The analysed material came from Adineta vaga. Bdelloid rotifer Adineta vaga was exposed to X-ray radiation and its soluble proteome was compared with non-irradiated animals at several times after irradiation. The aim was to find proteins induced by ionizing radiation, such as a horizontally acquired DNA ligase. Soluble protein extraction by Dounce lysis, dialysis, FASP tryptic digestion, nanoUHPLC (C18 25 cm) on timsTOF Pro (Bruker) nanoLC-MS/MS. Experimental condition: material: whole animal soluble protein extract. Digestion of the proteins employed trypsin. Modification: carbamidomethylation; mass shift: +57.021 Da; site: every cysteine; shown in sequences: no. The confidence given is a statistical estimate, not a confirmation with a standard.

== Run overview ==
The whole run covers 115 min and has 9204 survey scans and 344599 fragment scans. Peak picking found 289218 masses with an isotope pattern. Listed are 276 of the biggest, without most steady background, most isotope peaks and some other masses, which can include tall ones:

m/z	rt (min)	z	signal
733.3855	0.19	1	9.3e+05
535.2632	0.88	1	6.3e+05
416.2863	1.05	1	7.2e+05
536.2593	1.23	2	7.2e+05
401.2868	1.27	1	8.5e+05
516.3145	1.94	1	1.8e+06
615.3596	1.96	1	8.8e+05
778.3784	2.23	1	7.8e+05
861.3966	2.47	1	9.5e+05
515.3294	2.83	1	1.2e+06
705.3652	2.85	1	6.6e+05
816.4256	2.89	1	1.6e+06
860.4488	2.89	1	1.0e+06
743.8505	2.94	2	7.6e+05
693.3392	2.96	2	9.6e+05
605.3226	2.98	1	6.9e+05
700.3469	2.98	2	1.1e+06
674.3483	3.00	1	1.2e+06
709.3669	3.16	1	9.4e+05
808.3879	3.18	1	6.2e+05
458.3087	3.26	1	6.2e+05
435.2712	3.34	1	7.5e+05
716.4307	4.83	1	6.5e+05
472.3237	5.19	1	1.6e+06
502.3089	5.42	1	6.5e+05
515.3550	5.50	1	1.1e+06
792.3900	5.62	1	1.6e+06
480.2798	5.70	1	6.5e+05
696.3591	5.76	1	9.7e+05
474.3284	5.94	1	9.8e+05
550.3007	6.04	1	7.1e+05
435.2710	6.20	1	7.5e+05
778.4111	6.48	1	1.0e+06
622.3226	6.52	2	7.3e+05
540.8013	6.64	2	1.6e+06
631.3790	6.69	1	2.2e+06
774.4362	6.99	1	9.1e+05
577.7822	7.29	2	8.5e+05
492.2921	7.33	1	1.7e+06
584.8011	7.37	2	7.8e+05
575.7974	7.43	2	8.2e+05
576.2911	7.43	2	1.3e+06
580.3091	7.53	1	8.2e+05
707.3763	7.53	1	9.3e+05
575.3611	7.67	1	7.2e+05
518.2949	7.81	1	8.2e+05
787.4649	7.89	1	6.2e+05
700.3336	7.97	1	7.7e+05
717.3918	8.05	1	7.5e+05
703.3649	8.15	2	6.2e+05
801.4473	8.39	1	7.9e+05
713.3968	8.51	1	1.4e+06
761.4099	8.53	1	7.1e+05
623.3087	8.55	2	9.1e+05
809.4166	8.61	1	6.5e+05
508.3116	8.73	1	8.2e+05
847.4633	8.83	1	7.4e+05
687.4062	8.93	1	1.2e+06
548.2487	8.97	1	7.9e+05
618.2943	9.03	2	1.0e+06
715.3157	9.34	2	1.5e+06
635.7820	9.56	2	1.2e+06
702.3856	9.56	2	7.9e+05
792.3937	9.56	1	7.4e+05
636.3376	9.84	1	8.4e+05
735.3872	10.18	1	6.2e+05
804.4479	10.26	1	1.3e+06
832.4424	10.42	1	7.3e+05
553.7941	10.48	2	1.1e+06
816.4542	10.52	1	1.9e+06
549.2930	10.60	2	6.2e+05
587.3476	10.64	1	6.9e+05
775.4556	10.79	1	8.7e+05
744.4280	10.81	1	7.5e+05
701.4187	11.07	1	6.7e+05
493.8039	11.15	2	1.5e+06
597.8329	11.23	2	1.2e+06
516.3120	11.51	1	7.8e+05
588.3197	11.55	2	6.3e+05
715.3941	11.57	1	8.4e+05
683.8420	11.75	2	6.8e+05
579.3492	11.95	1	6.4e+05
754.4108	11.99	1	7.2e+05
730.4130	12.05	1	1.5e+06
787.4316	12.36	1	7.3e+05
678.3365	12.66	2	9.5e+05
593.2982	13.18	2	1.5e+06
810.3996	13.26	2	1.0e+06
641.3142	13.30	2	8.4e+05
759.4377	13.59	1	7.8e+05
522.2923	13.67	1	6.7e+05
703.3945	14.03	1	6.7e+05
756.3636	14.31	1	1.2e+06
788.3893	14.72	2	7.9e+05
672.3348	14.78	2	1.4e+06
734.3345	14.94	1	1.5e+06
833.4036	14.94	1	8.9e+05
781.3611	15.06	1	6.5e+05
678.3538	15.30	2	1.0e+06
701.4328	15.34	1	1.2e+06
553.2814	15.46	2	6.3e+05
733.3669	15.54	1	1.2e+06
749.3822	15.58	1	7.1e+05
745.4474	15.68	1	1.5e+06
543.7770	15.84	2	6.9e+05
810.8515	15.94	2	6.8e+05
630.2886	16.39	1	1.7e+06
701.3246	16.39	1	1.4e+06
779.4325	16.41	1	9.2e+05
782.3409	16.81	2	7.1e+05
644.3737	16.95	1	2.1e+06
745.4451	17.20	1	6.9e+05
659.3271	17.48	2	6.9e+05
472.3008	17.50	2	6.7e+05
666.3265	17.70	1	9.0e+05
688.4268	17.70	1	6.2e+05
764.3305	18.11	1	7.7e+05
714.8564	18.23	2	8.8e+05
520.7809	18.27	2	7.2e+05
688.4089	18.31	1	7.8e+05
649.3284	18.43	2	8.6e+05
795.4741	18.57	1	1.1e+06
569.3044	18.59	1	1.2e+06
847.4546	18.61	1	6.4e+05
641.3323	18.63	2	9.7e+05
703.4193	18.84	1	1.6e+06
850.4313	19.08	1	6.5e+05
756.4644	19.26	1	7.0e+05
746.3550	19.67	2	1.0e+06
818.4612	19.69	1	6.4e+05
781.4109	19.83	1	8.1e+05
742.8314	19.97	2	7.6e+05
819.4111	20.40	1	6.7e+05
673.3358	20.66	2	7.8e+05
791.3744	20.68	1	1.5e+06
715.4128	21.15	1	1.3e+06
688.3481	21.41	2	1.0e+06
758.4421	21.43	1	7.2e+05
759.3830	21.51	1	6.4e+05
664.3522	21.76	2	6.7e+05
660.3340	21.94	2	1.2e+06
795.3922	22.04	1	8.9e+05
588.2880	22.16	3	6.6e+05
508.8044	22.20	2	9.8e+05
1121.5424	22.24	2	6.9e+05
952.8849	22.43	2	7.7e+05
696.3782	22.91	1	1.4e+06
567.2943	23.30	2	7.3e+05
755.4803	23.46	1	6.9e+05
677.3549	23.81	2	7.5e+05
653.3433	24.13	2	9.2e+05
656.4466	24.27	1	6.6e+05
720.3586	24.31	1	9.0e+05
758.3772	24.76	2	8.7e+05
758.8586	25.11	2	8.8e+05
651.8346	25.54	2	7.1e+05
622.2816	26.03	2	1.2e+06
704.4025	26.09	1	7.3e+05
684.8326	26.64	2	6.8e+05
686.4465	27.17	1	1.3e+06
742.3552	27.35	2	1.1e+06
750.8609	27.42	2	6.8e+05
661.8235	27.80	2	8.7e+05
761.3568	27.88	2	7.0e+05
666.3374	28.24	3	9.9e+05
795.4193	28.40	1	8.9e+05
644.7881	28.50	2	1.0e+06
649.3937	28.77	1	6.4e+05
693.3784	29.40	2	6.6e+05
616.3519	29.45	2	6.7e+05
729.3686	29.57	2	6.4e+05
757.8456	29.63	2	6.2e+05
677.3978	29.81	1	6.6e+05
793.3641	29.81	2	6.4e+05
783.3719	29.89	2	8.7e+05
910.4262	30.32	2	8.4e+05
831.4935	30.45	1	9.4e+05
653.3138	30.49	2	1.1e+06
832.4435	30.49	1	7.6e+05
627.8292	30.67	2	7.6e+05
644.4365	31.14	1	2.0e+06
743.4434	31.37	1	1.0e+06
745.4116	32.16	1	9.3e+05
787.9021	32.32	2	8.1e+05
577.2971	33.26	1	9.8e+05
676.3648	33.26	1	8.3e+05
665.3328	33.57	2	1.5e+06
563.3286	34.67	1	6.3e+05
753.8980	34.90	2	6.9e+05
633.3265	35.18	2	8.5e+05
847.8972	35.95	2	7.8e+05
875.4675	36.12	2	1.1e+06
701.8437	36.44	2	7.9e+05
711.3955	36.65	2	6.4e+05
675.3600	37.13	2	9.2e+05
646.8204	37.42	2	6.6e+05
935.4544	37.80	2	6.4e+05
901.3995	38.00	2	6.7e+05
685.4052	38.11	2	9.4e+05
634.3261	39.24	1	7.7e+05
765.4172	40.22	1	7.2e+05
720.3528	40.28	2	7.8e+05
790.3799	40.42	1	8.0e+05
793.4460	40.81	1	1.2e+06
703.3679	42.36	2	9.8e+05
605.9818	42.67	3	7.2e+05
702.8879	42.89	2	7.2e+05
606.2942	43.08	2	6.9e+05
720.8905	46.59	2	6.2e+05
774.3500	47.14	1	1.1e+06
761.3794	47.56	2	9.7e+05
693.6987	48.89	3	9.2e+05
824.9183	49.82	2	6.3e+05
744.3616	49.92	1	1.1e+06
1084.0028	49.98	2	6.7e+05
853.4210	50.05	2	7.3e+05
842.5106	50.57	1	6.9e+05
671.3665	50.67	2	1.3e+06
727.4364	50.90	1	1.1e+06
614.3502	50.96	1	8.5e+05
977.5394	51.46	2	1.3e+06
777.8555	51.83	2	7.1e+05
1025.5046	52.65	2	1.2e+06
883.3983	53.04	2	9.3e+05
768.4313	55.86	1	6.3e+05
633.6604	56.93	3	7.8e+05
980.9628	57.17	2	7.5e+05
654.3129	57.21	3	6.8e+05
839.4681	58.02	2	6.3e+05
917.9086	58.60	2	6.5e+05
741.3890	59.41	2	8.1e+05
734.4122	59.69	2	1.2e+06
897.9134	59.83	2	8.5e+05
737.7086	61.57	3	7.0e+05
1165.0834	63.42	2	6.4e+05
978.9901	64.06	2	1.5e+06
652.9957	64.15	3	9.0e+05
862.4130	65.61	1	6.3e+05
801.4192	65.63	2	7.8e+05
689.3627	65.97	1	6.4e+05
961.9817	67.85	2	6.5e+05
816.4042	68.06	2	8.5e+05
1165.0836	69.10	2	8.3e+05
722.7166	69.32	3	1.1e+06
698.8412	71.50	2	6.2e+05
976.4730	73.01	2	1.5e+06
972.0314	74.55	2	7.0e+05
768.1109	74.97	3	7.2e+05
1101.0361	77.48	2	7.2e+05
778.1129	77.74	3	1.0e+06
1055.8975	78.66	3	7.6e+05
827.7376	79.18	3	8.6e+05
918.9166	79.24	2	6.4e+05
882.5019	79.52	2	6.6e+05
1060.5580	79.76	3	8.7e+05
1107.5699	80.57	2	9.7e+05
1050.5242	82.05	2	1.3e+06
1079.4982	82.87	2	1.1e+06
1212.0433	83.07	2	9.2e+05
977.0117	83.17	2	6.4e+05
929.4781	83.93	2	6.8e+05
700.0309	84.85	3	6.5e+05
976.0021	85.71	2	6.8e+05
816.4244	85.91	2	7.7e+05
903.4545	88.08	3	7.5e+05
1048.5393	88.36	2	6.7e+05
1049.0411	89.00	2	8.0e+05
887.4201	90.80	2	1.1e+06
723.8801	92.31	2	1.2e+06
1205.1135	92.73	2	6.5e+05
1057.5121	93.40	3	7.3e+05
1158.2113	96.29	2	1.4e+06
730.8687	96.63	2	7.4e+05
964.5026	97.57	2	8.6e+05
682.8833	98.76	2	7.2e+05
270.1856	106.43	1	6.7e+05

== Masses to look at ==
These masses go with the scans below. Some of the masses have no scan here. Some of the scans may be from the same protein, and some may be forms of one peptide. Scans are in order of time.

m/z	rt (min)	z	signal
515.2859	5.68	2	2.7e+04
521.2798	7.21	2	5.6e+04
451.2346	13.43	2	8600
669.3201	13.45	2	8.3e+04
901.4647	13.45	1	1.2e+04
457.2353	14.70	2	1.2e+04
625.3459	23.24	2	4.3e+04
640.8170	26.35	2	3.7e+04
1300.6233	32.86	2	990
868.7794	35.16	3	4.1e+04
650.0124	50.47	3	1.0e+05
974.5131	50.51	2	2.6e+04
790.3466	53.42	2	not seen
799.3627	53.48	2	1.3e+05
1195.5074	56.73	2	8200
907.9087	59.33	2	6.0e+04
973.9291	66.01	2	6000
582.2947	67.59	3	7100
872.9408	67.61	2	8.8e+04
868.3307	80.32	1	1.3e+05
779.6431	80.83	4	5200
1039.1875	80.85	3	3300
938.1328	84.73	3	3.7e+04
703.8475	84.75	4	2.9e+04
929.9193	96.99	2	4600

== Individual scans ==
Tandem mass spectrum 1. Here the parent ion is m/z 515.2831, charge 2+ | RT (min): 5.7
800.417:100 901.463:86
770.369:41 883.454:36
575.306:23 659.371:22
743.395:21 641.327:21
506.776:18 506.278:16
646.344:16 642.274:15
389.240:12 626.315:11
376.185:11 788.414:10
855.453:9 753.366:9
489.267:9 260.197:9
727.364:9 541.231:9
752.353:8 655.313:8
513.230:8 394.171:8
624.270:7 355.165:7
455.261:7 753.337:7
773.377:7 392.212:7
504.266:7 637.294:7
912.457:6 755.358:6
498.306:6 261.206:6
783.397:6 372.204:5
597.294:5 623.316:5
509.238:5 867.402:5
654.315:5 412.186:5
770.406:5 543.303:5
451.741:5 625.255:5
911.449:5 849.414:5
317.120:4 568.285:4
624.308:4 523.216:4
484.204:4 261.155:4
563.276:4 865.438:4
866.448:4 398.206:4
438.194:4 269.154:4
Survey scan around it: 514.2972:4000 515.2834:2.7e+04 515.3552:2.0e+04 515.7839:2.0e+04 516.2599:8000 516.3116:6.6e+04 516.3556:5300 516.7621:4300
Candidate peptides: {"KTGPAADELK": "very strong, 99%"}
Protein: a variant or close relative of Protein disulfide-isomerase (XAT740_LOCUS34253, A0A815LE50, Adineta ricciae)
Peak assignments:
m/z 800.417: y8
m/z 901.463: y9
m/z 770.369: b8
m/z 883.454: b9
m/z 575.306: y5
m/z 743.395: y7
m/z 641.327: b7
m/z 506.776: p-H2O(2+) isotope
m/z 506.278: p-H2O(2+)
m/z 646.344: y6
m/z 389.240: y3
m/z 855.453: a9
m/z 260.197: y2
m/z 752.353: b8-H2O
m/z 355.165: internal-PAAD
m/z 455.261: b5
m/z 753.337: b8-NH3
m/z 504.266: y4
m/z 783.397: y8-NH3
m/z 372.204: y7(2+)
m/z 623.316: b7-H2O
m/z 484.204: internal-PAADE
m/z 865.438: b9-H2O
m/z 866.448: b9-H2O isotope

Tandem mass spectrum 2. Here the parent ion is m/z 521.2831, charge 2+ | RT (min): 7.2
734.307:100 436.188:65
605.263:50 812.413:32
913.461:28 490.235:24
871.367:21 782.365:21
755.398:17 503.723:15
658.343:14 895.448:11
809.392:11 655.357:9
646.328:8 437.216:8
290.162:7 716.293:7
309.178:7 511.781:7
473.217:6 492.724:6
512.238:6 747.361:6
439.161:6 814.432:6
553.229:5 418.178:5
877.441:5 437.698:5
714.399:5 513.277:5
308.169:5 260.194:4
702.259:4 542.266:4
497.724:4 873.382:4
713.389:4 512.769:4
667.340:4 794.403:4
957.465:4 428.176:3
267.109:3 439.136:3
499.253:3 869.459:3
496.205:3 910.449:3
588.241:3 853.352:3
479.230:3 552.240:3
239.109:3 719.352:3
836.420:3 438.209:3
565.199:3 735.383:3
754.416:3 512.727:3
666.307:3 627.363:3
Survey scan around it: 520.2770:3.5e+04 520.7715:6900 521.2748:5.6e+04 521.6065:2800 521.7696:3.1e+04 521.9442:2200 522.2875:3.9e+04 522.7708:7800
Candidate peptides: {"KTGPPADDLK": "very strong, 99%"}
Protein: a variant or close relative of Protein disulfide-isomerase (XAT740_LOCUS34253, A0A815LE50, Adineta ricciae)
Peak assignments:
m/z 812.413: y8
m/z 913.461: y9
m/z 782.365: b8
m/z 755.398: y7
m/z 658.343: y6
m/z 895.448: b9
m/z 473.217: y4-NH3
m/z 512.238: internal-PADDL
m/z 877.441: b9-H2O
m/z 260.194: y2
m/z 512.769: p-NH3(2+)
m/z 667.340: b7
m/z 794.403: y8-H2O
m/z 496.205: internal-PPADD

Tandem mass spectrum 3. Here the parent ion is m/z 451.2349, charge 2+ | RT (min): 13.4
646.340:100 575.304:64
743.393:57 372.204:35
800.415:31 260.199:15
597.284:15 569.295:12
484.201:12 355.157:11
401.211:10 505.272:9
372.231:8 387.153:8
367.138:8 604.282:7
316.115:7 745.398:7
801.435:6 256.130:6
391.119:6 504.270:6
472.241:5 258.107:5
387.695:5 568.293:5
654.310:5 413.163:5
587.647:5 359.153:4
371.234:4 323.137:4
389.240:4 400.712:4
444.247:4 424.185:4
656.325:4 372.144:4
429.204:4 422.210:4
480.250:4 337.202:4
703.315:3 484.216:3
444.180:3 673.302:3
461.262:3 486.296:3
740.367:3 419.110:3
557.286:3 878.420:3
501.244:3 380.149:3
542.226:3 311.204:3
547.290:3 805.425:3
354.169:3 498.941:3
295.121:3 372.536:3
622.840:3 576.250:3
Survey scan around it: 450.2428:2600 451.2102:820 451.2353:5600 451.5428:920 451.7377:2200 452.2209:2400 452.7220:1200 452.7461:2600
Relative to scan 1, the neutral mass is about 128.10 Da lighter. Recurring here: scan 1's y2, y3, y4, y5, y6, y7, y7(2+) and y8.
Candidate peptides: {"TGPAADELK": "very strong, 99%"}
Protein: a variant or close relative of Protein disulfide-isomerase (XAT740_LOCUS34253, A0A815LE50, Adineta ricciae)
Peak assignments:
m/z 646.340: y6
m/z 575.304: y5
m/z 743.393: y7
m/z 372.204: y7(2+)
m/z 800.415: y8
m/z 260.199: y2
m/z 484.201: internal-PAADE
m/z 387.153: internal-AADE
m/z 316.115: internal-ADE
m/z 256.130: b3
m/z 504.270: y4
m/z 258.107: internal-AAD
m/z 371.234: y3-H2O
m/z 389.240: y3
m/z 400.712: y8(2+)
m/z 557.286: y5-H2O

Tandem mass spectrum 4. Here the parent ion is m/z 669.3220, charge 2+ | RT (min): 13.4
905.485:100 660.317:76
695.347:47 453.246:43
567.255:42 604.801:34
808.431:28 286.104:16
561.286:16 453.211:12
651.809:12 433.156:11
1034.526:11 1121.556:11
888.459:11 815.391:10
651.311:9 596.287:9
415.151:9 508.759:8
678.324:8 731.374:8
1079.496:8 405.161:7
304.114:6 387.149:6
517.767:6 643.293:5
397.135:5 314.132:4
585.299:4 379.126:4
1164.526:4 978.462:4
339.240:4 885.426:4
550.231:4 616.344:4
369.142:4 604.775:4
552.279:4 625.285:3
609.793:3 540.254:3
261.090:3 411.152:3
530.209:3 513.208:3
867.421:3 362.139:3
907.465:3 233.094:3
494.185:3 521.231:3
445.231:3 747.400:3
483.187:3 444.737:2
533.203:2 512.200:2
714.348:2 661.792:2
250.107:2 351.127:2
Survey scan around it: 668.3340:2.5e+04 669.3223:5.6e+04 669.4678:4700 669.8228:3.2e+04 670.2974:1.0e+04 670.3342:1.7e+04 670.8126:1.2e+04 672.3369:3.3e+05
Candidate peptides: {"ESTDPLKNYDR": "moderate, 75%", "other": "very weak, 25%"}
Peak assignments:
m/z 905.485: y7
m/z 660.317: p-H2O(2+)
m/z 695.347: y5
m/z 453.246: y7(2+)
m/z 567.255: y4
m/z 604.801: y10(2+)
m/z 808.431: y6
m/z 286.104: internal-STD-H2O
m/z 561.286: y9(2+)
m/z 453.211: y3
m/z 433.156: b4
m/z 1121.556: y9
m/z 888.459: y7-NH3
m/z 596.287: y10-NH3(2+)
m/z 415.151: b4-H2O
m/z 678.324: y5-NH3
m/z 731.374: internal-PLKNYD
m/z 405.161: a4
m/z 304.114: internal-STD
m/z 643.293: b6
m/z 314.132: internal-TDP
m/z 339.240: internal-PLK
m/z 885.426: b8
m/z 550.231: y4-NH3
m/z 616.344: internal-PLKNY
m/z 552.279: y9-H2O(2+)
m/z 625.285: b6-H2O
m/z 530.209: b5
m/z 867.421: b8-H2O
m/z 444.737: y7-NH3(2+)
m/z 512.200: b5-H2O

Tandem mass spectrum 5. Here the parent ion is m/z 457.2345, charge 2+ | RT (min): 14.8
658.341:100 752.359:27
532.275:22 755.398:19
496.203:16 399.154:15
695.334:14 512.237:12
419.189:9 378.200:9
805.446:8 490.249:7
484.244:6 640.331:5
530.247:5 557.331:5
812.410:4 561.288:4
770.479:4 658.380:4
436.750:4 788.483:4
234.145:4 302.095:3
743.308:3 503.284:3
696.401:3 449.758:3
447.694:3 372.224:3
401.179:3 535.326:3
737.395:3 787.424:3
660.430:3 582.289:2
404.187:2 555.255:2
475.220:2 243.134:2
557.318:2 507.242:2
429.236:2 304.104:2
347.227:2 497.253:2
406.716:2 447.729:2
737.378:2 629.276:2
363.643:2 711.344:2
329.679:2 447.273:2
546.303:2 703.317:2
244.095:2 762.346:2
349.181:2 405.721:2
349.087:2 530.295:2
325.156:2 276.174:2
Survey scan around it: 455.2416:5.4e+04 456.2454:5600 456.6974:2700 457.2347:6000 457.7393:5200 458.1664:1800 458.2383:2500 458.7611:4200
Compared with scan 2, the neutral mass is about 128.10 Da lighter. The peaks in common include that scan's y6, y7 and y8.
Candidate peptides: {"TGPPADDLK": "moderate, 80%", "other": "very weak, 20%"}
Protein: a variant or close relative of Protein disulfide-isomerase (XAT740_LOCUS34253, A0A815LE50, Adineta ricciae), if the peptide is right
Peak assignments:
m/z 658.341: y6
m/z 755.398: y7
m/z 496.203: internal-PPADD
m/z 399.154: internal-PADD
m/z 512.237: internal-PADDL
m/z 378.200: y7(2+)
m/z 490.249: y4
m/z 640.331: y6-H2O
m/z 812.410: y8
m/z 561.288: y5
m/z 406.716: y8(2+)
m/z 737.378: y7-H2O
m/z 329.679: y6(2+)
Further peaks fit a co-eluting peptide: CGYLEDR/2 at m/z 456.70, with y3 419.189, y4 532.275, y5 695.334, y6 752.359

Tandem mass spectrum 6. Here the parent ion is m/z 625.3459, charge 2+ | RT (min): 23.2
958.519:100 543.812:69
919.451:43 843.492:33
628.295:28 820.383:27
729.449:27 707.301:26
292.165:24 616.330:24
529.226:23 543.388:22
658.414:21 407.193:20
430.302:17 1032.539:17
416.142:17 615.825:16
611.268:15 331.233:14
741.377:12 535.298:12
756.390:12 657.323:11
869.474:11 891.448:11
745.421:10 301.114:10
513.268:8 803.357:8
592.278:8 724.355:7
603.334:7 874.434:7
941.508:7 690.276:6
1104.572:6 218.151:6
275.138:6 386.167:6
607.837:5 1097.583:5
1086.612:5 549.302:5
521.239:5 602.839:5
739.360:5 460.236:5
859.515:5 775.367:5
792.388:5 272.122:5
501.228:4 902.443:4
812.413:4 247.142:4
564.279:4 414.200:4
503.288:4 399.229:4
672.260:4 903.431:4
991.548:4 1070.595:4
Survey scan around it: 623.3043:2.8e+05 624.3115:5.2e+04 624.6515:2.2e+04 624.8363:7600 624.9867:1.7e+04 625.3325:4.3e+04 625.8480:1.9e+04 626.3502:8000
Candidate peptides: {"YKDNADIVIAK": "very strong, 99%"}
Protein: a variant or close relative of Protein disulfide-isomerase (XAT740_LOCUS34253, A0A815LE50, Adineta ricciae)
Peak assignments:
m/z 958.519: y9
m/z 543.812: y10(2+)
m/z 919.451: b8
m/z 843.492: y8
m/z 820.383: b7
m/z 729.449: y7
m/z 707.301: b6
m/z 292.165: b2
m/z 616.330: p-H2O(2+)
m/z 543.388: y5
m/z 658.414: y6
m/z 407.193: b3
m/z 430.302: y4
m/z 1032.539: b9
m/z 416.142: internal-DNAD
m/z 331.233: y3
m/z 535.298: y10-NH3(2+)
m/z 301.114: internal-DNA
m/z 803.357: b7-NH3
m/z 592.278: b5
m/z 941.508: y9-NH3
m/z 690.276: b6-NH3
m/z 218.151: y2
m/z 275.138: b2-NH3
m/z 1086.612: y10
m/z 521.239: b4
m/z 460.236: b8(2+)
m/z 792.388: a7
m/z 564.279: a5
m/z 414.200: internal-NADI

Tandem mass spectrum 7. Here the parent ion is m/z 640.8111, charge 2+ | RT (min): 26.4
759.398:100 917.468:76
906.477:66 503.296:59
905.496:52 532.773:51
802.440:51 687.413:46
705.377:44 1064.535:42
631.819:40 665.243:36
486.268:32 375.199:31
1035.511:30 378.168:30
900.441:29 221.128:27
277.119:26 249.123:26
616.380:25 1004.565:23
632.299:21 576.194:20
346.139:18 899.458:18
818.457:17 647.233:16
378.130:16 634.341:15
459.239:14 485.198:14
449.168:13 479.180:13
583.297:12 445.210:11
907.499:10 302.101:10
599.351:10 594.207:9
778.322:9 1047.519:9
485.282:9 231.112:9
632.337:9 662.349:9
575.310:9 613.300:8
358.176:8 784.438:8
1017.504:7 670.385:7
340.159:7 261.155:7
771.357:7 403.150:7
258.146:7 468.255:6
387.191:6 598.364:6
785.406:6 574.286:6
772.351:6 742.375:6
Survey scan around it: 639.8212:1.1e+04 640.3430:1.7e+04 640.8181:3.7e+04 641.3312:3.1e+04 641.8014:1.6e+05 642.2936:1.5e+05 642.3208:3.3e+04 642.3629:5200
Candidate peptides: {"DTFDDAIKNNK": "weak, 50%", "DTFDDALKNNK": "weak, 50%"}
Protein: a variant or close relative of Protein disulfide-isomerase (XAT740_LOCUS34253, A0A815LE50, Adineta ricciae)
Peak assignments for the leading candidate:
m/z 917.468: y8
m/z 503.296: y4
m/z 532.773: y9(2+)
m/z 802.440: y7
m/z 687.413: y6
m/z 1064.535: y9
m/z 665.243: b6
m/z 486.268: y4-NH3
m/z 375.199: y3
m/z 900.441: y8-NH3
m/z 221.128: internal-TF-CO
m/z 249.123: internal-TF
m/z 616.380: y5
m/z 632.299: p-NH3(2+)
m/z 576.194: b5-H2O
m/z 346.139: b3-H2O
m/z 899.458: y8-H2O
m/z 647.233: b6-H2O
m/z 378.130: internal-FDD
m/z 459.239: y8(2+)
m/z 449.168: internal-FDDA
m/z 479.180: b4
m/z 583.297: y10(2+)
m/z 302.101: internal-DDA
m/z 599.351: y5-NH3
m/z 594.207: b5
m/z 778.322: b7
m/z 1047.519: y9-NH3
m/z 485.282: y4-H2O
m/z 231.112: internal-TF-H2O
m/z 358.176: y3-NH3
m/z 784.438: y7-H2O
m/z 670.385: y6-NH3
m/z 261.155: y2
m/z 785.406: y7-NH3
m/z 574.286: y10-H2O(2+)

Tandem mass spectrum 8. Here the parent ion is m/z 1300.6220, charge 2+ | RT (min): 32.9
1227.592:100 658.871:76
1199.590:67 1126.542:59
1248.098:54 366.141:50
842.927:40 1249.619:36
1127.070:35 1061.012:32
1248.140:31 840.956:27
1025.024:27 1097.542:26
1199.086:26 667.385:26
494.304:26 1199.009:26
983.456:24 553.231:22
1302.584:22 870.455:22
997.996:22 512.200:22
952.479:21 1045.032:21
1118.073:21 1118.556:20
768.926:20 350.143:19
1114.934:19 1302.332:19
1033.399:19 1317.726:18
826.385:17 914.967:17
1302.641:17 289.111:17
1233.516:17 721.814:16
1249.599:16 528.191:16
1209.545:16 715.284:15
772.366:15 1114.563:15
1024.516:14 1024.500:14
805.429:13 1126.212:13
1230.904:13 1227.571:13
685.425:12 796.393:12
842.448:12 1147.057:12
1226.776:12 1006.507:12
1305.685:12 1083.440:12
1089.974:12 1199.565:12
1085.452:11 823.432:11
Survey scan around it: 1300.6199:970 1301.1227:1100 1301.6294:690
Candidate peptides: unknown

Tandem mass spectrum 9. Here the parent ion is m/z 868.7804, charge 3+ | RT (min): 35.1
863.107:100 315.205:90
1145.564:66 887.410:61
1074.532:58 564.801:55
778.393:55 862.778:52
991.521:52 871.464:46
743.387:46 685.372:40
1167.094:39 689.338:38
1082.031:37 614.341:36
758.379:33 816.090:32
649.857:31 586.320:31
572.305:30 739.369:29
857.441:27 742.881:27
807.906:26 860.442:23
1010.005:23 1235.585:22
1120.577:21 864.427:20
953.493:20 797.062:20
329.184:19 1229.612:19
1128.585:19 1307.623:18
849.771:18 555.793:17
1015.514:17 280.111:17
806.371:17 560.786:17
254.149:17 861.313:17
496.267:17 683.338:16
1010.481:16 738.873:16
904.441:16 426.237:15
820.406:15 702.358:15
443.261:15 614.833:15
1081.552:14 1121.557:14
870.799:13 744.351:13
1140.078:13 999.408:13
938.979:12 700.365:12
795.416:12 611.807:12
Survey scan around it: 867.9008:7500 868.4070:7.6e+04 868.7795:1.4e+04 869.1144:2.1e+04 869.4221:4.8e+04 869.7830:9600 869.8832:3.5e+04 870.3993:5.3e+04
Candidate peptides: {"QLADSGSDIKLATVDATVDQDLAQK selected as M+2": "very weak, 25%", "other": "moderate, 75%"}
Protein: a variant or close relative of Protein disulfide-isomerase (XAT740_LOCUS34253, A0A815LE50, Adineta ricciae), if the peptide is right
Peak assignments:
m/z 1145.564: y22(2+)
m/z 887.410: b9
m/z 564.801: b11(2+)
m/z 329.184: y3-NH3
m/z 1128.585: b11
m/z 555.793: b11-H2O(2+)
m/z 1015.514: b10
m/z 702.358: y13(2+)
m/z 700.365: b14(2+)

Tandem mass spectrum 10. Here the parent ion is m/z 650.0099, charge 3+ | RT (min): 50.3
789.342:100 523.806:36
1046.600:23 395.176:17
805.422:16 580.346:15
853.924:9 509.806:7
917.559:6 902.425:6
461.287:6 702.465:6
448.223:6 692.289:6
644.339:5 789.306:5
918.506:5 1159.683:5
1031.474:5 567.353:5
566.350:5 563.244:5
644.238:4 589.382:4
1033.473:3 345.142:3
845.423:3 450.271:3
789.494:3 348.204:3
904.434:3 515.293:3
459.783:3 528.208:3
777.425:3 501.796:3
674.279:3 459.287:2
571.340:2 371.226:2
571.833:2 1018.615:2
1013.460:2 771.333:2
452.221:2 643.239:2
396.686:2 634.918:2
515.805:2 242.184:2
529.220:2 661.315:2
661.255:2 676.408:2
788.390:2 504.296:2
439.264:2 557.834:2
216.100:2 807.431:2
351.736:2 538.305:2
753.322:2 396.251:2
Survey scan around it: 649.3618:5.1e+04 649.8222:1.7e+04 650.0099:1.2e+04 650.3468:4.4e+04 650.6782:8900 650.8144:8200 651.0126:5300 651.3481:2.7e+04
Candidate peptides: {"LKPHLLSQEIPEDWDK": "very strong, 99%"}
Protein: a variant or close relative of Protein disulfide-isomerase (XAT740_LOCUS34253, A0A815LE50, Adineta ricciae)
Peak assignments:
m/z 789.342: y6
m/z 523.806: b9(2+)
m/z 1046.600: b9
m/z 395.176: y6(2+)
m/z 580.346: b10(2+)
m/z 853.924: y14(2+)
m/z 917.559: b8
m/z 902.425: y7
m/z 461.287: internal-PHLL
m/z 702.465: b6
m/z 448.223: y3
m/z 692.289: y5
m/z 644.339: p-NH3(3+)
m/z 1159.683: b10
m/z 1031.474: y8
m/z 563.244: y4
m/z 589.382: b5
m/z 345.142: internal-SQE
m/z 450.271: b8-H2O(2+)
m/z 789.494: b7
m/z 348.204: internal-PHL
m/z 515.293: b9-NH3(2+)
m/z 528.208: internal-PEDW
m/z 674.279: y5-H2O
m/z 459.287: b8(2+)
m/z 571.340: b10-H2O(2+)
m/z 571.833: b10-NH3(2+)
m/z 1013.460: y8-H2O
m/z 771.333: y6-H2O
m/z 643.239: internal-PEDWD
m/z 242.184: b2
m/z 216.100: y3-NH3(2+)
m/z 351.736: b6(2+)

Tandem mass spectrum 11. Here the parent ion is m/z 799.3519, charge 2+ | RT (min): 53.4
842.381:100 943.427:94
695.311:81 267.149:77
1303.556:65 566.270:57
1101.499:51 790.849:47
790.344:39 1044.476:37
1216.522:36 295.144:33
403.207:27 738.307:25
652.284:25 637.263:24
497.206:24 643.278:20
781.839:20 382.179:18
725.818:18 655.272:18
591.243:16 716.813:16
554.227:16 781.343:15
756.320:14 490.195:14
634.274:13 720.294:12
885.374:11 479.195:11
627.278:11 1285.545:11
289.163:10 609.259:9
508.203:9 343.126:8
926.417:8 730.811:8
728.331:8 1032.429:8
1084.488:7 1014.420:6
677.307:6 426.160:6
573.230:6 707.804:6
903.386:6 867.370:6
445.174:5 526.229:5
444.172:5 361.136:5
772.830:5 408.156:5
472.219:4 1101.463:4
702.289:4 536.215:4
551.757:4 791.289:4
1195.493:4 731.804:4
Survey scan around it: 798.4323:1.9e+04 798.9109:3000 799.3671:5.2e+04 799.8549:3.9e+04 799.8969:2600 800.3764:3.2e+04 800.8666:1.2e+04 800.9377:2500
Candidate peptides: {"FFSDGTTFEYNGGR": "very strong, 99%"}
Protein: a variant or close relative of Protein disulfide-isomerase (XAT740_LOCUS34253, A0A815LE50, Adineta ricciae)
Peak assignments:
m/z 842.381: y7
m/z 943.427: y8
m/z 695.311: y6
m/z 267.149: a2
m/z 1303.556: y12
m/z 566.270: y5
m/z 1101.499: y10
m/z 790.849: p-H2O(2+) isotope
m/z 790.344: p-H2O(2+)
m/z 1044.476: y9
m/z 1216.522: y11
m/z 295.144: b2
m/z 403.207: y4
m/z 738.307: b7-H2O
m/z 652.284: y12(2+)
m/z 637.263: b6-H2O
m/z 497.206: b4
m/z 643.278: y12-H2O(2+)
m/z 382.179: b3
m/z 725.818: y13(2+)
m/z 655.272: b6
m/z 716.813: y13-H2O(2+)
m/z 554.227: b5
m/z 756.320: b7
m/z 885.374: b8-H2O
m/z 479.195: b4-H2O
m/z 627.278: a6
m/z 1285.545: y12-H2O
m/z 289.163: y3
m/z 728.331: a7
m/z 1032.429: b9
m/z 1014.420: b9-H2O
m/z 677.307: y6-H2O
m/z 903.386: b8
m/z 526.229: a5
m/z 361.136: internal-SDGT
m/z 472.219: y8(2+)
m/z 536.215: b5-H2O
m/z 1195.493: b10

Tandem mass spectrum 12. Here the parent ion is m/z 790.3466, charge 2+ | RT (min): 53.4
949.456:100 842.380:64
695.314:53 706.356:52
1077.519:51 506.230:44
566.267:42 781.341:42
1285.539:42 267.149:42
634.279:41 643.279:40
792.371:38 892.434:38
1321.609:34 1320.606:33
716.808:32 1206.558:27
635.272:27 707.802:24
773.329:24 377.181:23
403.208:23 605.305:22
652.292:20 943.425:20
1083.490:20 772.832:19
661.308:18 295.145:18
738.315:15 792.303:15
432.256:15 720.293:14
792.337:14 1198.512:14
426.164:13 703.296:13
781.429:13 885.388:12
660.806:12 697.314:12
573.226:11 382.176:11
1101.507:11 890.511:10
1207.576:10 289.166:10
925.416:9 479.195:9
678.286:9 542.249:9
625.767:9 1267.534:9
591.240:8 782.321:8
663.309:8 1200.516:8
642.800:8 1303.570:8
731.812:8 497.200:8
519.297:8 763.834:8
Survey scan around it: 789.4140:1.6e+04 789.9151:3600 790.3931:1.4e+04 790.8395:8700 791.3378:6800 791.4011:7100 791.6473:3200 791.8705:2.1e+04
Relative to scan 11, the neutral mass is about 18.01 Da lighter. Recurring here: scan 11's b3, b4, y3, y4, y5, y6, y7 and y8. Moved by the same mass: scan 11's b7 to 738.315, b8 to 885.388, y10 to 1083.490, y11 to 1198.512, y12 to 1285.539.
Candidate peptides: {"FFSDGT(-h2o)TFEYNGGR": "moderate, 75%", "FFSDGTT(-h2o)FEYNGGR": "very weak, 10%", "other": "very weak, 15%"}
Protein: a variant or close relative of Protein disulfide-isomerase (XAT740_LOCUS34253, A0A815LE50, Adineta ricciae)
Peak assignments for the leading candidate:
m/z 842.380: y7
m/z 695.314: y6
m/z 566.267: y5
m/z 781.341: p-H2O(2+)
m/z 1285.539: y12
m/z 267.149: a2
m/z 634.279: y12-H2O(2+)
m/z 643.279: y12(2+)
m/z 716.808: y13(2+)
m/z 707.802: y13-H2O(2+)
m/z 403.208: y4
m/z 943.425: y8
m/z 1083.490: y10
m/z 295.145: b2
m/z 738.315: b7
m/z 720.293: b7-H2O
m/z 1198.512: y11
m/z 885.388: b8
m/z 382.176: b3
m/z 289.166: y3
m/z 925.416: y8-H2O
m/z 479.195: b4-H2O
m/z 678.286: y6-NH3
m/z 542.249: y10(2+)
m/z 1267.534: y12-H2O
m/z 591.240: y11-NH3(2+)
m/z 497.200: b4

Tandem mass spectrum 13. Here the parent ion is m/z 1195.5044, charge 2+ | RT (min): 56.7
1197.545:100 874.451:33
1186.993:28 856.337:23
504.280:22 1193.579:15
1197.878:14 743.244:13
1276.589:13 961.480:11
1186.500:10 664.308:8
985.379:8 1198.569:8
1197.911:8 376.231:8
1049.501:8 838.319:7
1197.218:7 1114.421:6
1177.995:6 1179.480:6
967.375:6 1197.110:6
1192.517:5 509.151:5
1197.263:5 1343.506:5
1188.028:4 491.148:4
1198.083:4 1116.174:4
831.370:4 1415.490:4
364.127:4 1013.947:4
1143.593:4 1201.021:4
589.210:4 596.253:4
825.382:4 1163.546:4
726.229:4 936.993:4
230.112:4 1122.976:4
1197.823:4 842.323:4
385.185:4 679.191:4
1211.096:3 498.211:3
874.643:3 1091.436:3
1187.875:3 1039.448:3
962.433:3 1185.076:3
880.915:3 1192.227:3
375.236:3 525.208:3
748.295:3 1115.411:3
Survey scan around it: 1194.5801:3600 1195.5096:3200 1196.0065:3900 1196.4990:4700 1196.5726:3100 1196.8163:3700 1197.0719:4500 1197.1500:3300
Candidate peptides: unidentified

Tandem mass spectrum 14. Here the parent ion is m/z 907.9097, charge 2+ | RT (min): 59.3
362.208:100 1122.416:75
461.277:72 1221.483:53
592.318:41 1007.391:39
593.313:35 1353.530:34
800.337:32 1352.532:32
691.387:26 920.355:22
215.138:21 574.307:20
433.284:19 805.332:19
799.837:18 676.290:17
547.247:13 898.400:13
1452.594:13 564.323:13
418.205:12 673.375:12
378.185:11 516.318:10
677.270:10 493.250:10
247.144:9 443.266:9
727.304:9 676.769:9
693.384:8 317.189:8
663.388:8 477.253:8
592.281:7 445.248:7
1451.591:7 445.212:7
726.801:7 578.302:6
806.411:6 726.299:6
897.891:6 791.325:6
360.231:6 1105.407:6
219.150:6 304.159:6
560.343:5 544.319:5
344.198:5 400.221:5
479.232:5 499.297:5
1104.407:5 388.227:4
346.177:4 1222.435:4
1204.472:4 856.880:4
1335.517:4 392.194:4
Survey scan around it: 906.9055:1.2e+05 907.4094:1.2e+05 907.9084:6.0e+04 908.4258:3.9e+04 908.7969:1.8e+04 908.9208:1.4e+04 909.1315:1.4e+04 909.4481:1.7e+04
Candidate peptides: {"TLFVFVDSDDEENER": "strong, 95%"}
Protein: a variant or close relative of Protein disulfide-isomerase (XAT740_LOCUS34253, A0A815LE50, Adineta ricciae)
Peak assignments:
m/z 362.208: b3
m/z 461.277: b4
m/z 215.138: b2
m/z 433.284: a4
m/z 676.290: y5
m/z 547.247: y4
m/z 418.205: y3
m/z 443.266: b4-H2O
m/z 727.304: y12(2+)
m/z 360.231: internal-LFV
m/z 304.159: y2
m/z 344.198: b3-H2O

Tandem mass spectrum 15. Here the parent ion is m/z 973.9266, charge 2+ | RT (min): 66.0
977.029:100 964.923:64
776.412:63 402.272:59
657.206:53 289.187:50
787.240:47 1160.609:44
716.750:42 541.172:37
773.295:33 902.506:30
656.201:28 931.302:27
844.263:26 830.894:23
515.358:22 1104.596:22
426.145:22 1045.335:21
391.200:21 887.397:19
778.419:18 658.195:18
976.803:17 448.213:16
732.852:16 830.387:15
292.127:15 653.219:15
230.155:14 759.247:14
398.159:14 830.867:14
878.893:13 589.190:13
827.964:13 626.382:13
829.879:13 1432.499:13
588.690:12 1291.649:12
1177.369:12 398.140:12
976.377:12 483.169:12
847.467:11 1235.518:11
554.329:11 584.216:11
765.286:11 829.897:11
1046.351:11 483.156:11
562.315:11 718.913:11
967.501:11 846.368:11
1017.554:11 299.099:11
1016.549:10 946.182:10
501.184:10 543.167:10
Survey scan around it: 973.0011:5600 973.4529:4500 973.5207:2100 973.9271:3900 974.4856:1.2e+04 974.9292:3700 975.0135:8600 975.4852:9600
Candidate peptides: {"(ac)-DHDDDM(ox)GSNMQQLIAAK": "strong, 90%"}
Protein: EF-hand domain-containing protein (EDS130_LOCUS21716, A0A814WR36, Adineta ricciae)
Peak assignments:
m/z 964.923: p-H2O(2+)
m/z 402.272: y4
m/z 289.187: y3
m/z 1160.609: y11
m/z 716.750: b12(2+)
m/z 773.295: b13(2+)
m/z 902.506: y8
m/z 515.358: y5
m/z 1045.335: b9
m/z 589.190: b10(2+) isotope
m/z 626.382: y6-NH3
m/z 1432.499: b12
m/z 588.690: b10(2+)
m/z 1017.554: y9 isotope
m/z 1016.549: y9

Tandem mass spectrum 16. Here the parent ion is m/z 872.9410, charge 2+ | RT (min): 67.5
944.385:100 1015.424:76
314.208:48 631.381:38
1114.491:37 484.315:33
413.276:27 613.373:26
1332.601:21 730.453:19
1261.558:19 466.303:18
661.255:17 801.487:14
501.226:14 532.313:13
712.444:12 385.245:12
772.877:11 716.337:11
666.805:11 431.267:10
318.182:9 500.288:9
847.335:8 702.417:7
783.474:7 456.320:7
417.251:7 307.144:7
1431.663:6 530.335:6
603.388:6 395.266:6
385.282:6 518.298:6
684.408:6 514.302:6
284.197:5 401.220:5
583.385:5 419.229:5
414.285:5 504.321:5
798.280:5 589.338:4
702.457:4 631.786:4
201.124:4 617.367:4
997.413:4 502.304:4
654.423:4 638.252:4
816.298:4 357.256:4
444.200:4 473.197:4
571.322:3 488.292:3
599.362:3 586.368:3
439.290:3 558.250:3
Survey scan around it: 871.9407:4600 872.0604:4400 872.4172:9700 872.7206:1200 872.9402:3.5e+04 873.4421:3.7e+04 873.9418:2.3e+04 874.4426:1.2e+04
Candidate peptides: {"TVLVAFVAPWCGHCK": "very strong, 99%"}
Protein: a variant or close relative of Protein disulfide-isomerase (XAT740_LOCUS34253, A0A815LE50, Adineta ricciae)
Peak assignments:
m/z 944.385: y7
m/z 1015.424: y8
m/z 314.208: b3
m/z 631.381: b6
m/z 1114.491: y9
m/z 484.315: b5
m/z 413.276: b4
m/z 613.373: b6-H2O
m/z 1332.601: y11
m/z 730.453: b7
m/z 1261.558: y10
m/z 466.303: b5-H2O
m/z 661.255: y5
m/z 801.487: b8
m/z 501.226: y4
m/z 712.444: b7-H2O
m/z 772.877: y13(2+)
m/z 716.337: y12(2+)
m/z 666.805: y11(2+)
m/z 431.267: internal-LVAF
m/z 318.182: internal-VAF
m/z 847.335: y6
m/z 783.474: b8-H2O
m/z 456.320: a5
m/z 417.251: internal-VAFV
m/z 307.144: y2
m/z 1431.663: y12
m/z 603.388: a6
m/z 395.266: b4-H2O
m/z 385.282: a4
m/z 284.197: internal-LVA
m/z 798.280: internal-PWCGHC
m/z 702.457: a7
m/z 201.124: b2
m/z 638.252: internal-PWCGH
m/z 444.200: y3

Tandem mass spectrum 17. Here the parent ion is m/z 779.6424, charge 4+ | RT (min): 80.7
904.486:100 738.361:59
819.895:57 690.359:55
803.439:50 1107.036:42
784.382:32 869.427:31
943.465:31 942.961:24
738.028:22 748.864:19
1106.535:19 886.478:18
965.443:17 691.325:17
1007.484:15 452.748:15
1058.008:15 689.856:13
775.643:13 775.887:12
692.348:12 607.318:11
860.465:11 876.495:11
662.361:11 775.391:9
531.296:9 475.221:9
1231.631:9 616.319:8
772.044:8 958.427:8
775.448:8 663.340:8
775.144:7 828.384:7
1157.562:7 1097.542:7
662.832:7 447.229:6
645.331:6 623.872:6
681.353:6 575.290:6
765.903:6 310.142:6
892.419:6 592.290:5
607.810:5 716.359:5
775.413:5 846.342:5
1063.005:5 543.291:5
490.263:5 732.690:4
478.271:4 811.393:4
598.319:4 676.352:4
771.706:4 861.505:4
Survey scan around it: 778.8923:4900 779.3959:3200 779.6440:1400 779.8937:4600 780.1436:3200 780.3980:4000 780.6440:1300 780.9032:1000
Candidate peptides: {"FRETGVITPTEFVAAGDFLVHHCPTWK": "very strong, 99%"}
Protein: Ubiquitin-like-conjugating enzyme ATG3 (XAT740_LOCUS59519, A0A816GNI8, Adineta ricciae)
Peak assignments:
m/z 904.486: b8
m/z 819.895: y14(2+)
m/z 690.359: b6
m/z 803.439: b7
m/z 1107.036: y19(2+) isotope
m/z 784.382: y13(2+)
m/z 869.427: y15(2+)
m/z 943.465: y16(2+) isotope
m/z 942.961: y16(2+)
m/z 738.028: y19(3+)
m/z 748.864: y12(2+)
m/z 1106.535: y19(2+)
m/z 886.478: b8-H2O
m/z 965.443: y7
m/z 691.325: y5
m/z 1007.484: y17(2+)
m/z 452.748: b8(2+)
m/z 1058.008: y18(2+)
m/z 689.856: b12(2+)
m/z 775.643: p-NH3(4+) isotope
m/z 775.887: p-NH3(4+) 2nd isotope
m/z 607.318: b11-H2O(2+)
m/z 876.495: a8
m/z 662.361: a6
m/z 775.391: p-NH3(4+)
m/z 531.296: y4
m/z 475.221: internal-PTEF
m/z 1231.631: b11
m/z 616.319: b11(2+)
m/z 772.044: y20(3+) isotope
m/z 775.448: a7
m/z 663.340: y10(2+) isotope
m/z 775.144: p-H2O(4+)
m/z 828.384: y6
m/z 1097.542: y19-H2O(2+)
m/z 662.832: y10(2+)
m/z 765.903: b14-H2O(2+)
m/z 607.810: b11-NH3(2+)
m/z 543.291: b10-NH3(2+)
m/z 811.393: y14-NH3(2+)
m/z 771.706: y20(3+)

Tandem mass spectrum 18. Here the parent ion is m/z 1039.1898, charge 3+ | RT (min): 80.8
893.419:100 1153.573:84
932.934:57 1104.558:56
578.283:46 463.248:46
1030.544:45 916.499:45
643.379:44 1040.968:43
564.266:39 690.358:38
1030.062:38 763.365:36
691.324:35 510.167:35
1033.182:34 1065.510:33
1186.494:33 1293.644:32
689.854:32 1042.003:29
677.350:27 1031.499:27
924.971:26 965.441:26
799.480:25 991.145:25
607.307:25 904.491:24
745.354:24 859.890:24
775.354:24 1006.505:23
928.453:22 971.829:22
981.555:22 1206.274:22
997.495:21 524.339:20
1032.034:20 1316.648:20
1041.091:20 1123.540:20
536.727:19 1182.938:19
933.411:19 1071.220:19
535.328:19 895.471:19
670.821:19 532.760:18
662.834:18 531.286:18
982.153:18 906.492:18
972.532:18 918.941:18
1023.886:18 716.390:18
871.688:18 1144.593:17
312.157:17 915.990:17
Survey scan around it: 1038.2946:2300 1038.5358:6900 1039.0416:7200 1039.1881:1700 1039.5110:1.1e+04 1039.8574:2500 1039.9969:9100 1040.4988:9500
The same neutral mass as scan 17, in a different charge state and at about the same time. The peaks in common include scan 17's b6, b8, b12(2+), y5, y7 and y10(2+).
Candidate peptides: {"FRETGVITPTEFVAAGDFLVHHCPTWK": "strong, 90%"}
Protein: Ubiquitin-like-conjugating enzyme ATG3 (XAT740_LOCUS59519, A0A816GNI8, Adineta ricciae)
Peak assignments:
m/z 690.358: b6
m/z 691.324: y5
m/z 1033.182: p-H2O(3+)
m/z 689.854: b12(2+)
m/z 965.441: y7
m/z 904.491: b8
m/z 532.760: y8(2+)
m/z 662.834: y10(2+)
m/z 1144.593: b21(2+)

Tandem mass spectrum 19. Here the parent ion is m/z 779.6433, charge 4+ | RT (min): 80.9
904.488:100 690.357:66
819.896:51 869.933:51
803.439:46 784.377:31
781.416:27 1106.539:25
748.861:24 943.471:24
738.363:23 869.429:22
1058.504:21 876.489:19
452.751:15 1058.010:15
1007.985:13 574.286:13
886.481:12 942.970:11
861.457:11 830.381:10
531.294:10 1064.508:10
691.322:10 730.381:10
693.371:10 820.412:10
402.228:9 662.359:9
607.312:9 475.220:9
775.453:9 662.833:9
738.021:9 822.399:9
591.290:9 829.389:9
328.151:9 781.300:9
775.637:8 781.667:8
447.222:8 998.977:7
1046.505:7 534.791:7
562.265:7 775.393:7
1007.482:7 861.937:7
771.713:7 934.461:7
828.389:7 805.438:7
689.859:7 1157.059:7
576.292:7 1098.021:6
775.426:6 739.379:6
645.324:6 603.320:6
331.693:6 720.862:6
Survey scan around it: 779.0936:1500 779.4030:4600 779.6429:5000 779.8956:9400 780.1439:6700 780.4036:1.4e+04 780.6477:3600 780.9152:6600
The same neutral mass as scan 18, in a different charge state and at about the same time. Shared peaks include that scan's b6, b8, b12(2+), y5 and y10(2+).
Candidate peptides: {"FRETGVITPTEFVAAGDFLVHHCPTWK": "very strong, 99%"}
Protein: Ubiquitin-like-conjugating enzyme ATG3 (XAT740_LOCUS59519, A0A816GNI8, Adineta ricciae)
Peak assignments:
m/z 904.488: b8
m/z 690.357: b6
m/z 819.896: y14(2+)
m/z 803.439: b7
m/z 784.377: y13(2+)
m/z 1106.539: y19(2+)
m/z 748.861: y12(2+)
m/z 943.471: y16(2+) isotope
m/z 869.429: y15(2+)
m/z 1058.504: y18(2+) isotope
m/z 876.489: a8
m/z 452.751: b8(2+)
m/z 1058.010: y18(2+)
m/z 1007.985: y17(2+) isotope
m/z 574.286: internal-PTEFV
m/z 886.481: b8-H2O
m/z 942.970: y16(2+)
m/z 531.294: y4
m/z 1064.508: y8
m/z 691.322: y5
m/z 730.381: b13-H2O(2+)
m/z 402.228: b7(2+)
m/z 662.359: a6
m/z 607.312: b11-H2O(2+)
m/z 475.220: internal-PTEF
m/z 662.833: y10(2+)
m/z 738.021: y19(3+)
m/z 591.290: b5
m/z 328.151: internal-PTE
m/z 447.222: internal-EFVA
m/z 998.977: y17-NH3(2+)
m/z 1046.505: y8-H2O
m/z 775.393: p-NH3(4+)
m/z 1007.482: y17(2+)
m/z 771.713: y20(3+)
m/z 934.461: y16-NH3(2+)
m/z 828.389: y6
m/z 689.859: b12(2+)
m/z 1157.059: y20(2+)
m/z 1098.021: y19-NH3(2+)
m/z 739.379: b13(2+)
m/z 645.324: internal-PTEFVA

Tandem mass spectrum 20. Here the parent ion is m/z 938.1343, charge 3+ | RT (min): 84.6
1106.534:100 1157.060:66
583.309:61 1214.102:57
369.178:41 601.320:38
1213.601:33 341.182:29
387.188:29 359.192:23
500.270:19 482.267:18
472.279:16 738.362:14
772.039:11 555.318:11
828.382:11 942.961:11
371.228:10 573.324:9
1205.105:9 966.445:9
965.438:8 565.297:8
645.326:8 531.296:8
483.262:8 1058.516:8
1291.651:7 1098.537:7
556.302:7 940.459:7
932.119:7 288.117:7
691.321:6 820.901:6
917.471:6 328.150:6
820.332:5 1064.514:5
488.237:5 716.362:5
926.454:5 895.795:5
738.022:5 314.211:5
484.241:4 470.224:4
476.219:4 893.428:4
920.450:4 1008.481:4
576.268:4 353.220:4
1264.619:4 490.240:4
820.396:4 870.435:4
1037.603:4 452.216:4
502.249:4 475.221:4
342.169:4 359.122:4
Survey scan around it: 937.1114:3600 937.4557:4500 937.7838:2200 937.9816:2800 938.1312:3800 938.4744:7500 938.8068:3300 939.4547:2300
Against scan 17, this peptide measures about 303.16 Da lighter. The peaks in common include scan 17's y4, y5, y6, y7, y16(2+) and y19(2+). Moved by the same mass: that scan's b7 to 500.270 (b5 here), b8 to 601.320 (b6 here).
Candidate peptides: {"ETGVITPTEFVAAGDFLVHHCPTWK": "strong, 90%"}
Protein: Ubiquitin-like-conjugating enzyme ATG3 (XAT740_LOCUS59519, A0A816GNI8, Adineta ricciae)
Peak assignments:
m/z 1106.534: y19(2+)
m/z 1157.060: y20(2+)
m/z 583.309: b6-H2O
m/z 1214.102: y21(2+) isotope
m/z 369.178: b4-H2O
m/z 601.320: b6
m/z 1213.601: y21(2+)
m/z 387.188: b4
m/z 359.192: a4
m/z 500.270: b5
m/z 482.267: b5-H2O
m/z 472.279: a5
m/z 828.382: y6
m/z 942.961: y16(2+)
m/z 371.228: internal-TGVI
m/z 573.324: a6
m/z 1205.105: y21-NH3(2+)
m/z 966.445: y7 isotope
m/z 965.438: y7
m/z 645.326: internal-PTEFVA
m/z 531.296: y4
m/z 1291.651: y23(2+)
m/z 932.119: p-H2O(3+)
m/z 288.117: b3
m/z 691.321: y5
m/z 328.150: internal-PTE
m/z 1064.514: y8
m/z 475.221: internal-PTEF

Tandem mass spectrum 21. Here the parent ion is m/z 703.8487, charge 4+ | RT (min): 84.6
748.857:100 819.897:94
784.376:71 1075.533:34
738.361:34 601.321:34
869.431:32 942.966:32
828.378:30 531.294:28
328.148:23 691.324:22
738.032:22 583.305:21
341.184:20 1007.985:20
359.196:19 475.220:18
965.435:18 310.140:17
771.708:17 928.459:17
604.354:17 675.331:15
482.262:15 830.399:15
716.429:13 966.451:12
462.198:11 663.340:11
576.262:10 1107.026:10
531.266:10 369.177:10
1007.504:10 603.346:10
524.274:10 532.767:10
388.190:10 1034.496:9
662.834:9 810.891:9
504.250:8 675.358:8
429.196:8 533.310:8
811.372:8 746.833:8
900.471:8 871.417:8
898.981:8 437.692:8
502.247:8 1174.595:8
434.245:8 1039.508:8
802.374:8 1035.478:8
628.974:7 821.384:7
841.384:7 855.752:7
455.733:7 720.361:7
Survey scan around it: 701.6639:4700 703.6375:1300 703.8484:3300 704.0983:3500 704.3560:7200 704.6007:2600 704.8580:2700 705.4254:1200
Same neutral mass as scan 20, in a different charge state and at about the same time. Shared peaks include scan 20's b6, y4, y5, y6, y7 and y16(2+).
Candidate peptides: {"ETGVITPTEFVAAGDFLVHHCPTWK": "very strong, 99%"}
Protein: Ubiquitin-like-conjugating enzyme ATG3 (XAT740_LOCUS59519, A0A816GNI8, Adineta ricciae)
Peak assignments:
m/z 748.857: y12(2+)
m/z 819.897: y14(2+)
m/z 784.376: y13(2+)
m/z 1075.533: b10
m/z 738.361: y19(3+) isotope
m/z 601.321: b6
m/z 869.431: y15(2+)
m/z 942.966: y16(2+)
m/z 828.378: y6
m/z 531.294: y4
m/z 328.148: internal-PTE
m/z 691.324: y5
m/z 738.032: y19(3+)
m/z 583.305: b6-H2O
m/z 475.220: internal-PTEF
m/z 965.435: y7
m/z 310.140: internal-PTE-H2O
m/z 771.708: y20(3+)
m/z 928.459: b9
m/z 482.262: b5-H2O
m/z 663.340: y10(2+) isotope
m/z 369.177: b4-H2O
m/z 1007.504: y17(2+)
m/z 532.767: y8(2+)
m/z 662.834: y10(2+)
m/z 810.891: y14-H2O(2+)
m/z 429.196: internal-TPTE
m/z 811.372: y6-NH3
m/z 900.471: a9
m/z 1174.595: b11
m/z 434.245: y3
m/z 628.974: y16(3+)
m/z 720.361: y11(2+)

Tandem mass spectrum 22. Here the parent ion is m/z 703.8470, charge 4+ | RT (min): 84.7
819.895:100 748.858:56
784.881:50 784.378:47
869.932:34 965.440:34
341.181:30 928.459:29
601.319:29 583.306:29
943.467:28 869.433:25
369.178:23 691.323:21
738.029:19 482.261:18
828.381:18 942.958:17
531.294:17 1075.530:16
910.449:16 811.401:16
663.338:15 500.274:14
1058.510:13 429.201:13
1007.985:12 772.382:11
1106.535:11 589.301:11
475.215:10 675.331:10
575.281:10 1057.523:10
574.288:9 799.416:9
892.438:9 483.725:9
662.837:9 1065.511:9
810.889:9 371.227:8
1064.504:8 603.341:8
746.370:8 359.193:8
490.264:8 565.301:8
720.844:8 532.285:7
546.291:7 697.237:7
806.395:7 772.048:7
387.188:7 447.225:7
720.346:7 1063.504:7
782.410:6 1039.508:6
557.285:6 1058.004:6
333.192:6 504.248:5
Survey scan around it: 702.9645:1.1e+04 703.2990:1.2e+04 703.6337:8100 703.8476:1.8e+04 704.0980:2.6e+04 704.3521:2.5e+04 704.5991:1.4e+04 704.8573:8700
The same precursor as scan 21 and at about the same time. Shared peaks include scan 21's y10(2+), y11(2+), y12(2+), y13(2+), y14(2+), y15(2+), y16(2+) and y19(3+).
Candidate peptides: {"ETGVITPTEFVAAGDFLVHHCPTWK": "very strong, 99%"}
Protein: Ubiquitin-like-conjugating enzyme ATG3 (XAT740_LOCUS59519, A0A816GNI8, Adineta ricciae)
Peak assignments:
m/z 819.895: y14(2+)
m/z 748.858: y12(2+)
m/z 784.881: y13(2+) isotope
m/z 784.378: y13(2+)
m/z 869.932: y15(2+) isotope
m/z 965.440: y7
m/z 928.459: b9
m/z 601.319: b6
m/z 583.306: b6-H2O
m/z 943.467: y16(2+) isotope
m/z 869.433: y15(2+)
m/z 369.178: b4-H2O
m/z 691.323: y5
m/z 738.029: y19(3+)
m/z 482.261: b5-H2O
m/z 828.381: y6
m/z 942.958: y16(2+)
m/z 531.294: y4
m/z 1075.530: b10
m/z 910.449: b9-H2O
m/z 500.274: b5
m/z 1058.510: y18(2+) isotope
m/z 429.201: internal-TPTE
m/z 1106.535: y19(2+)
m/z 589.301: y9(2+)
m/z 475.215: internal-PTEF
m/z 1057.523: b10-H2O
m/z 574.288: internal-PTEFV
m/z 799.416: b8
m/z 662.837: y10(2+)
m/z 1065.511: y8 isotope
m/z 810.889: y14-H2O(2+)
m/z 371.227: internal-TGVI
m/z 1064.504: y8
m/z 359.193: a4
m/z 720.844: y11(2+) isotope
m/z 387.188: b4
m/z 447.225: internal-EFVA
m/z 720.346: y11(2+)
m/z 1058.004: y18(2+)
m/z 333.192: y2

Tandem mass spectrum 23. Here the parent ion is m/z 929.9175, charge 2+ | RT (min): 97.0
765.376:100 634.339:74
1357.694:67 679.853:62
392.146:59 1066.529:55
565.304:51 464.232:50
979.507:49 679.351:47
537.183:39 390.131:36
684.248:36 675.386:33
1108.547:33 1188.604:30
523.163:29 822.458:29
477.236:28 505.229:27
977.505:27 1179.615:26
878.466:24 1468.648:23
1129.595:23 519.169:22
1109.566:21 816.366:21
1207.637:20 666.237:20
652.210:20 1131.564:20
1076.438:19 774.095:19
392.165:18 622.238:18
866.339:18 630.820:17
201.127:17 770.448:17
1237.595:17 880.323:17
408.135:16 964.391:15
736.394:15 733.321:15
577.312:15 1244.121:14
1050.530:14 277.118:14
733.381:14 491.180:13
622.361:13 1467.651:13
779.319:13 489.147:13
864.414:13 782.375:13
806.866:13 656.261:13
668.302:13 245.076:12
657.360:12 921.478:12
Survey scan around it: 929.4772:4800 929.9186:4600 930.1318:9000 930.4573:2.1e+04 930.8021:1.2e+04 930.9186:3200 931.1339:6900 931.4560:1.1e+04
Candidate peptides: {"DLYDDEETIMGLWMK": "very strong, 99%"}
Protein: EF-hand domain-containing protein (EDS130_LOCUS21716, A0A814WR36, Adineta ricciae)
Peak assignments:
m/z 765.376: y6
m/z 634.339: y5
m/z 464.232: y3
m/z 979.507: y8
m/z 1108.547: y9
m/z 523.163: internal-YDDE
m/z 878.466: y7
m/z 1468.648: y12 isotope
m/z 1076.438: b9-H2O
m/z 622.238: b5
m/z 201.127: a2
m/z 1237.595: y10
m/z 880.323: b7
m/z 577.312: y4
m/z 1467.651: y12
m/z 489.147: internal-DDEE
m/z 806.866: y13-H2O(2+)
m/z 668.302: y11-NH3(2+)

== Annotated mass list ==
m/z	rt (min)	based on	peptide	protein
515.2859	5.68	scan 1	KTGPAADELK	a variant or close relative of Protein disulfide-isomerase (A0A815LE50)
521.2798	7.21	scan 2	KTGPPADDLK	a variant or close relative of Protein disulfide-isomerase (A0A815LE50)
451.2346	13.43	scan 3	TGPAADELK	a variant or close relative of Protein disulfide-isomerase (A0A815LE50)
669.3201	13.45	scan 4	ESTDPLKNYDR (uncertain)	-
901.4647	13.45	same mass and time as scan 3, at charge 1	TGPAADELK	a variant or close relative of Protein disulfide-isomerase (A0A815LE50)
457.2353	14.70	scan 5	TGPPADDLK (uncertain)	a variant or close relative of Protein disulfide-isomerase (A0A815LE50), if the peptide is right
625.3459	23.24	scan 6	YKDNADIVIAK	a variant or close relative of Protein disulfide-isomerase (A0A815LE50)
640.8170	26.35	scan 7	DTFDDAIKNNK (I or L uncertain)	a variant or close relative of Protein disulfide-isomerase (A0A815LE50)
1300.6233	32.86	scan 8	unlabelled	-
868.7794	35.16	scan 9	QLADSGSDIKLATVDATVDQDLAQK selected as M+2 (only a guess)	a variant or close relative of Protein disulfide-isomerase (A0A815LE50), if the peptide is right
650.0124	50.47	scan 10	LKPHLLSQEIPEDWDK	a variant or close relative of Protein disulfide-isomerase (A0A815LE50)
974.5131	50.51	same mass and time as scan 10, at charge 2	LKPHLLSQEIPEDWDK	a variant or close relative of Protein disulfide-isomerase (A0A815LE50)
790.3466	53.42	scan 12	FFSDGT(-h2o)TFEYNGGR (site uncertain)	a variant or close relative of Protein disulfide-isomerase (A0A815LE50)
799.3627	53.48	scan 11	FFSDGTTFEYNGGR	a variant or close relative of Protein disulfide-isomerase (A0A815LE50)
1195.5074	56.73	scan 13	unlabelled	-
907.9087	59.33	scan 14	TLFVFVDSDDEENER	a variant or close relative of Protein disulfide-isomerase (A0A815LE50)
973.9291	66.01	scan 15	(ac)-DHDDDM(ox)GSNMQQLIAAK	EF-hand domain-containing protein (A0A814WR36)
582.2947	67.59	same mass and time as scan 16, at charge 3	TVLVAFVAPWCGHCK	a variant or close relative of Protein disulfide-isomerase (A0A815LE50)
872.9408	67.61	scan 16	TVLVAFVAPWCGHCK	a variant or close relative of Protein disulfide-isomerase (A0A815LE50)
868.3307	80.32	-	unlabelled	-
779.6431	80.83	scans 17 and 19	FRETGVITPTEFVAAGDFLVHHCPTWK	Ubiquitin-like-conjugating enzyme ATG3 (A0A816GNI8)
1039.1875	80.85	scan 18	FRETGVITPTEFVAAGDFLVHHCPTWK	Ubiquitin-like-conjugating enzyme ATG3 (A0A816GNI8)
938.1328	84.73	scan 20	ETGVITPTEFVAAGDFLVHHCPTWK	Ubiquitin-like-conjugating enzyme ATG3 (A0A816GNI8)
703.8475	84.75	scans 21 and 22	ETGVITPTEFVAAGDFLVHHCPTWK	Ubiquitin-like-conjugating enzyme ATG3 (A0A816GNI8)
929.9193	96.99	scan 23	DLYDDEETIMGLWMK	EF-hand domain-containing protein (A0A814WR36)

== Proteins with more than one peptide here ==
- Scans 1, 2, 3, 6, 7, 10, 11, 12, 14 and 16: 9 peptides of Protein disulfide-isomerase (XAT740_LOCUS34253, A0A815LE50, Adineta ricciae) or of its close relatives. Scans 5 and 9 may belong here too.
- Scans 15 and 23: 2 peptides of EF-hand domain-containing protein (EDS130_LOCUS21716, A0A814WR36, Adineta ricciae). These scans cover residues 2-18 and 120-134 of its 687 residues.
- Scans 17, 18, 19, 20, 21 and 22: 2 peptides of Ubiquitin-like-conjugating enzyme ATG3 (XAT740_LOCUS59519, A0A816GNI8, Adineta ricciae). These scans cover residues 28-54 of its 283 residues.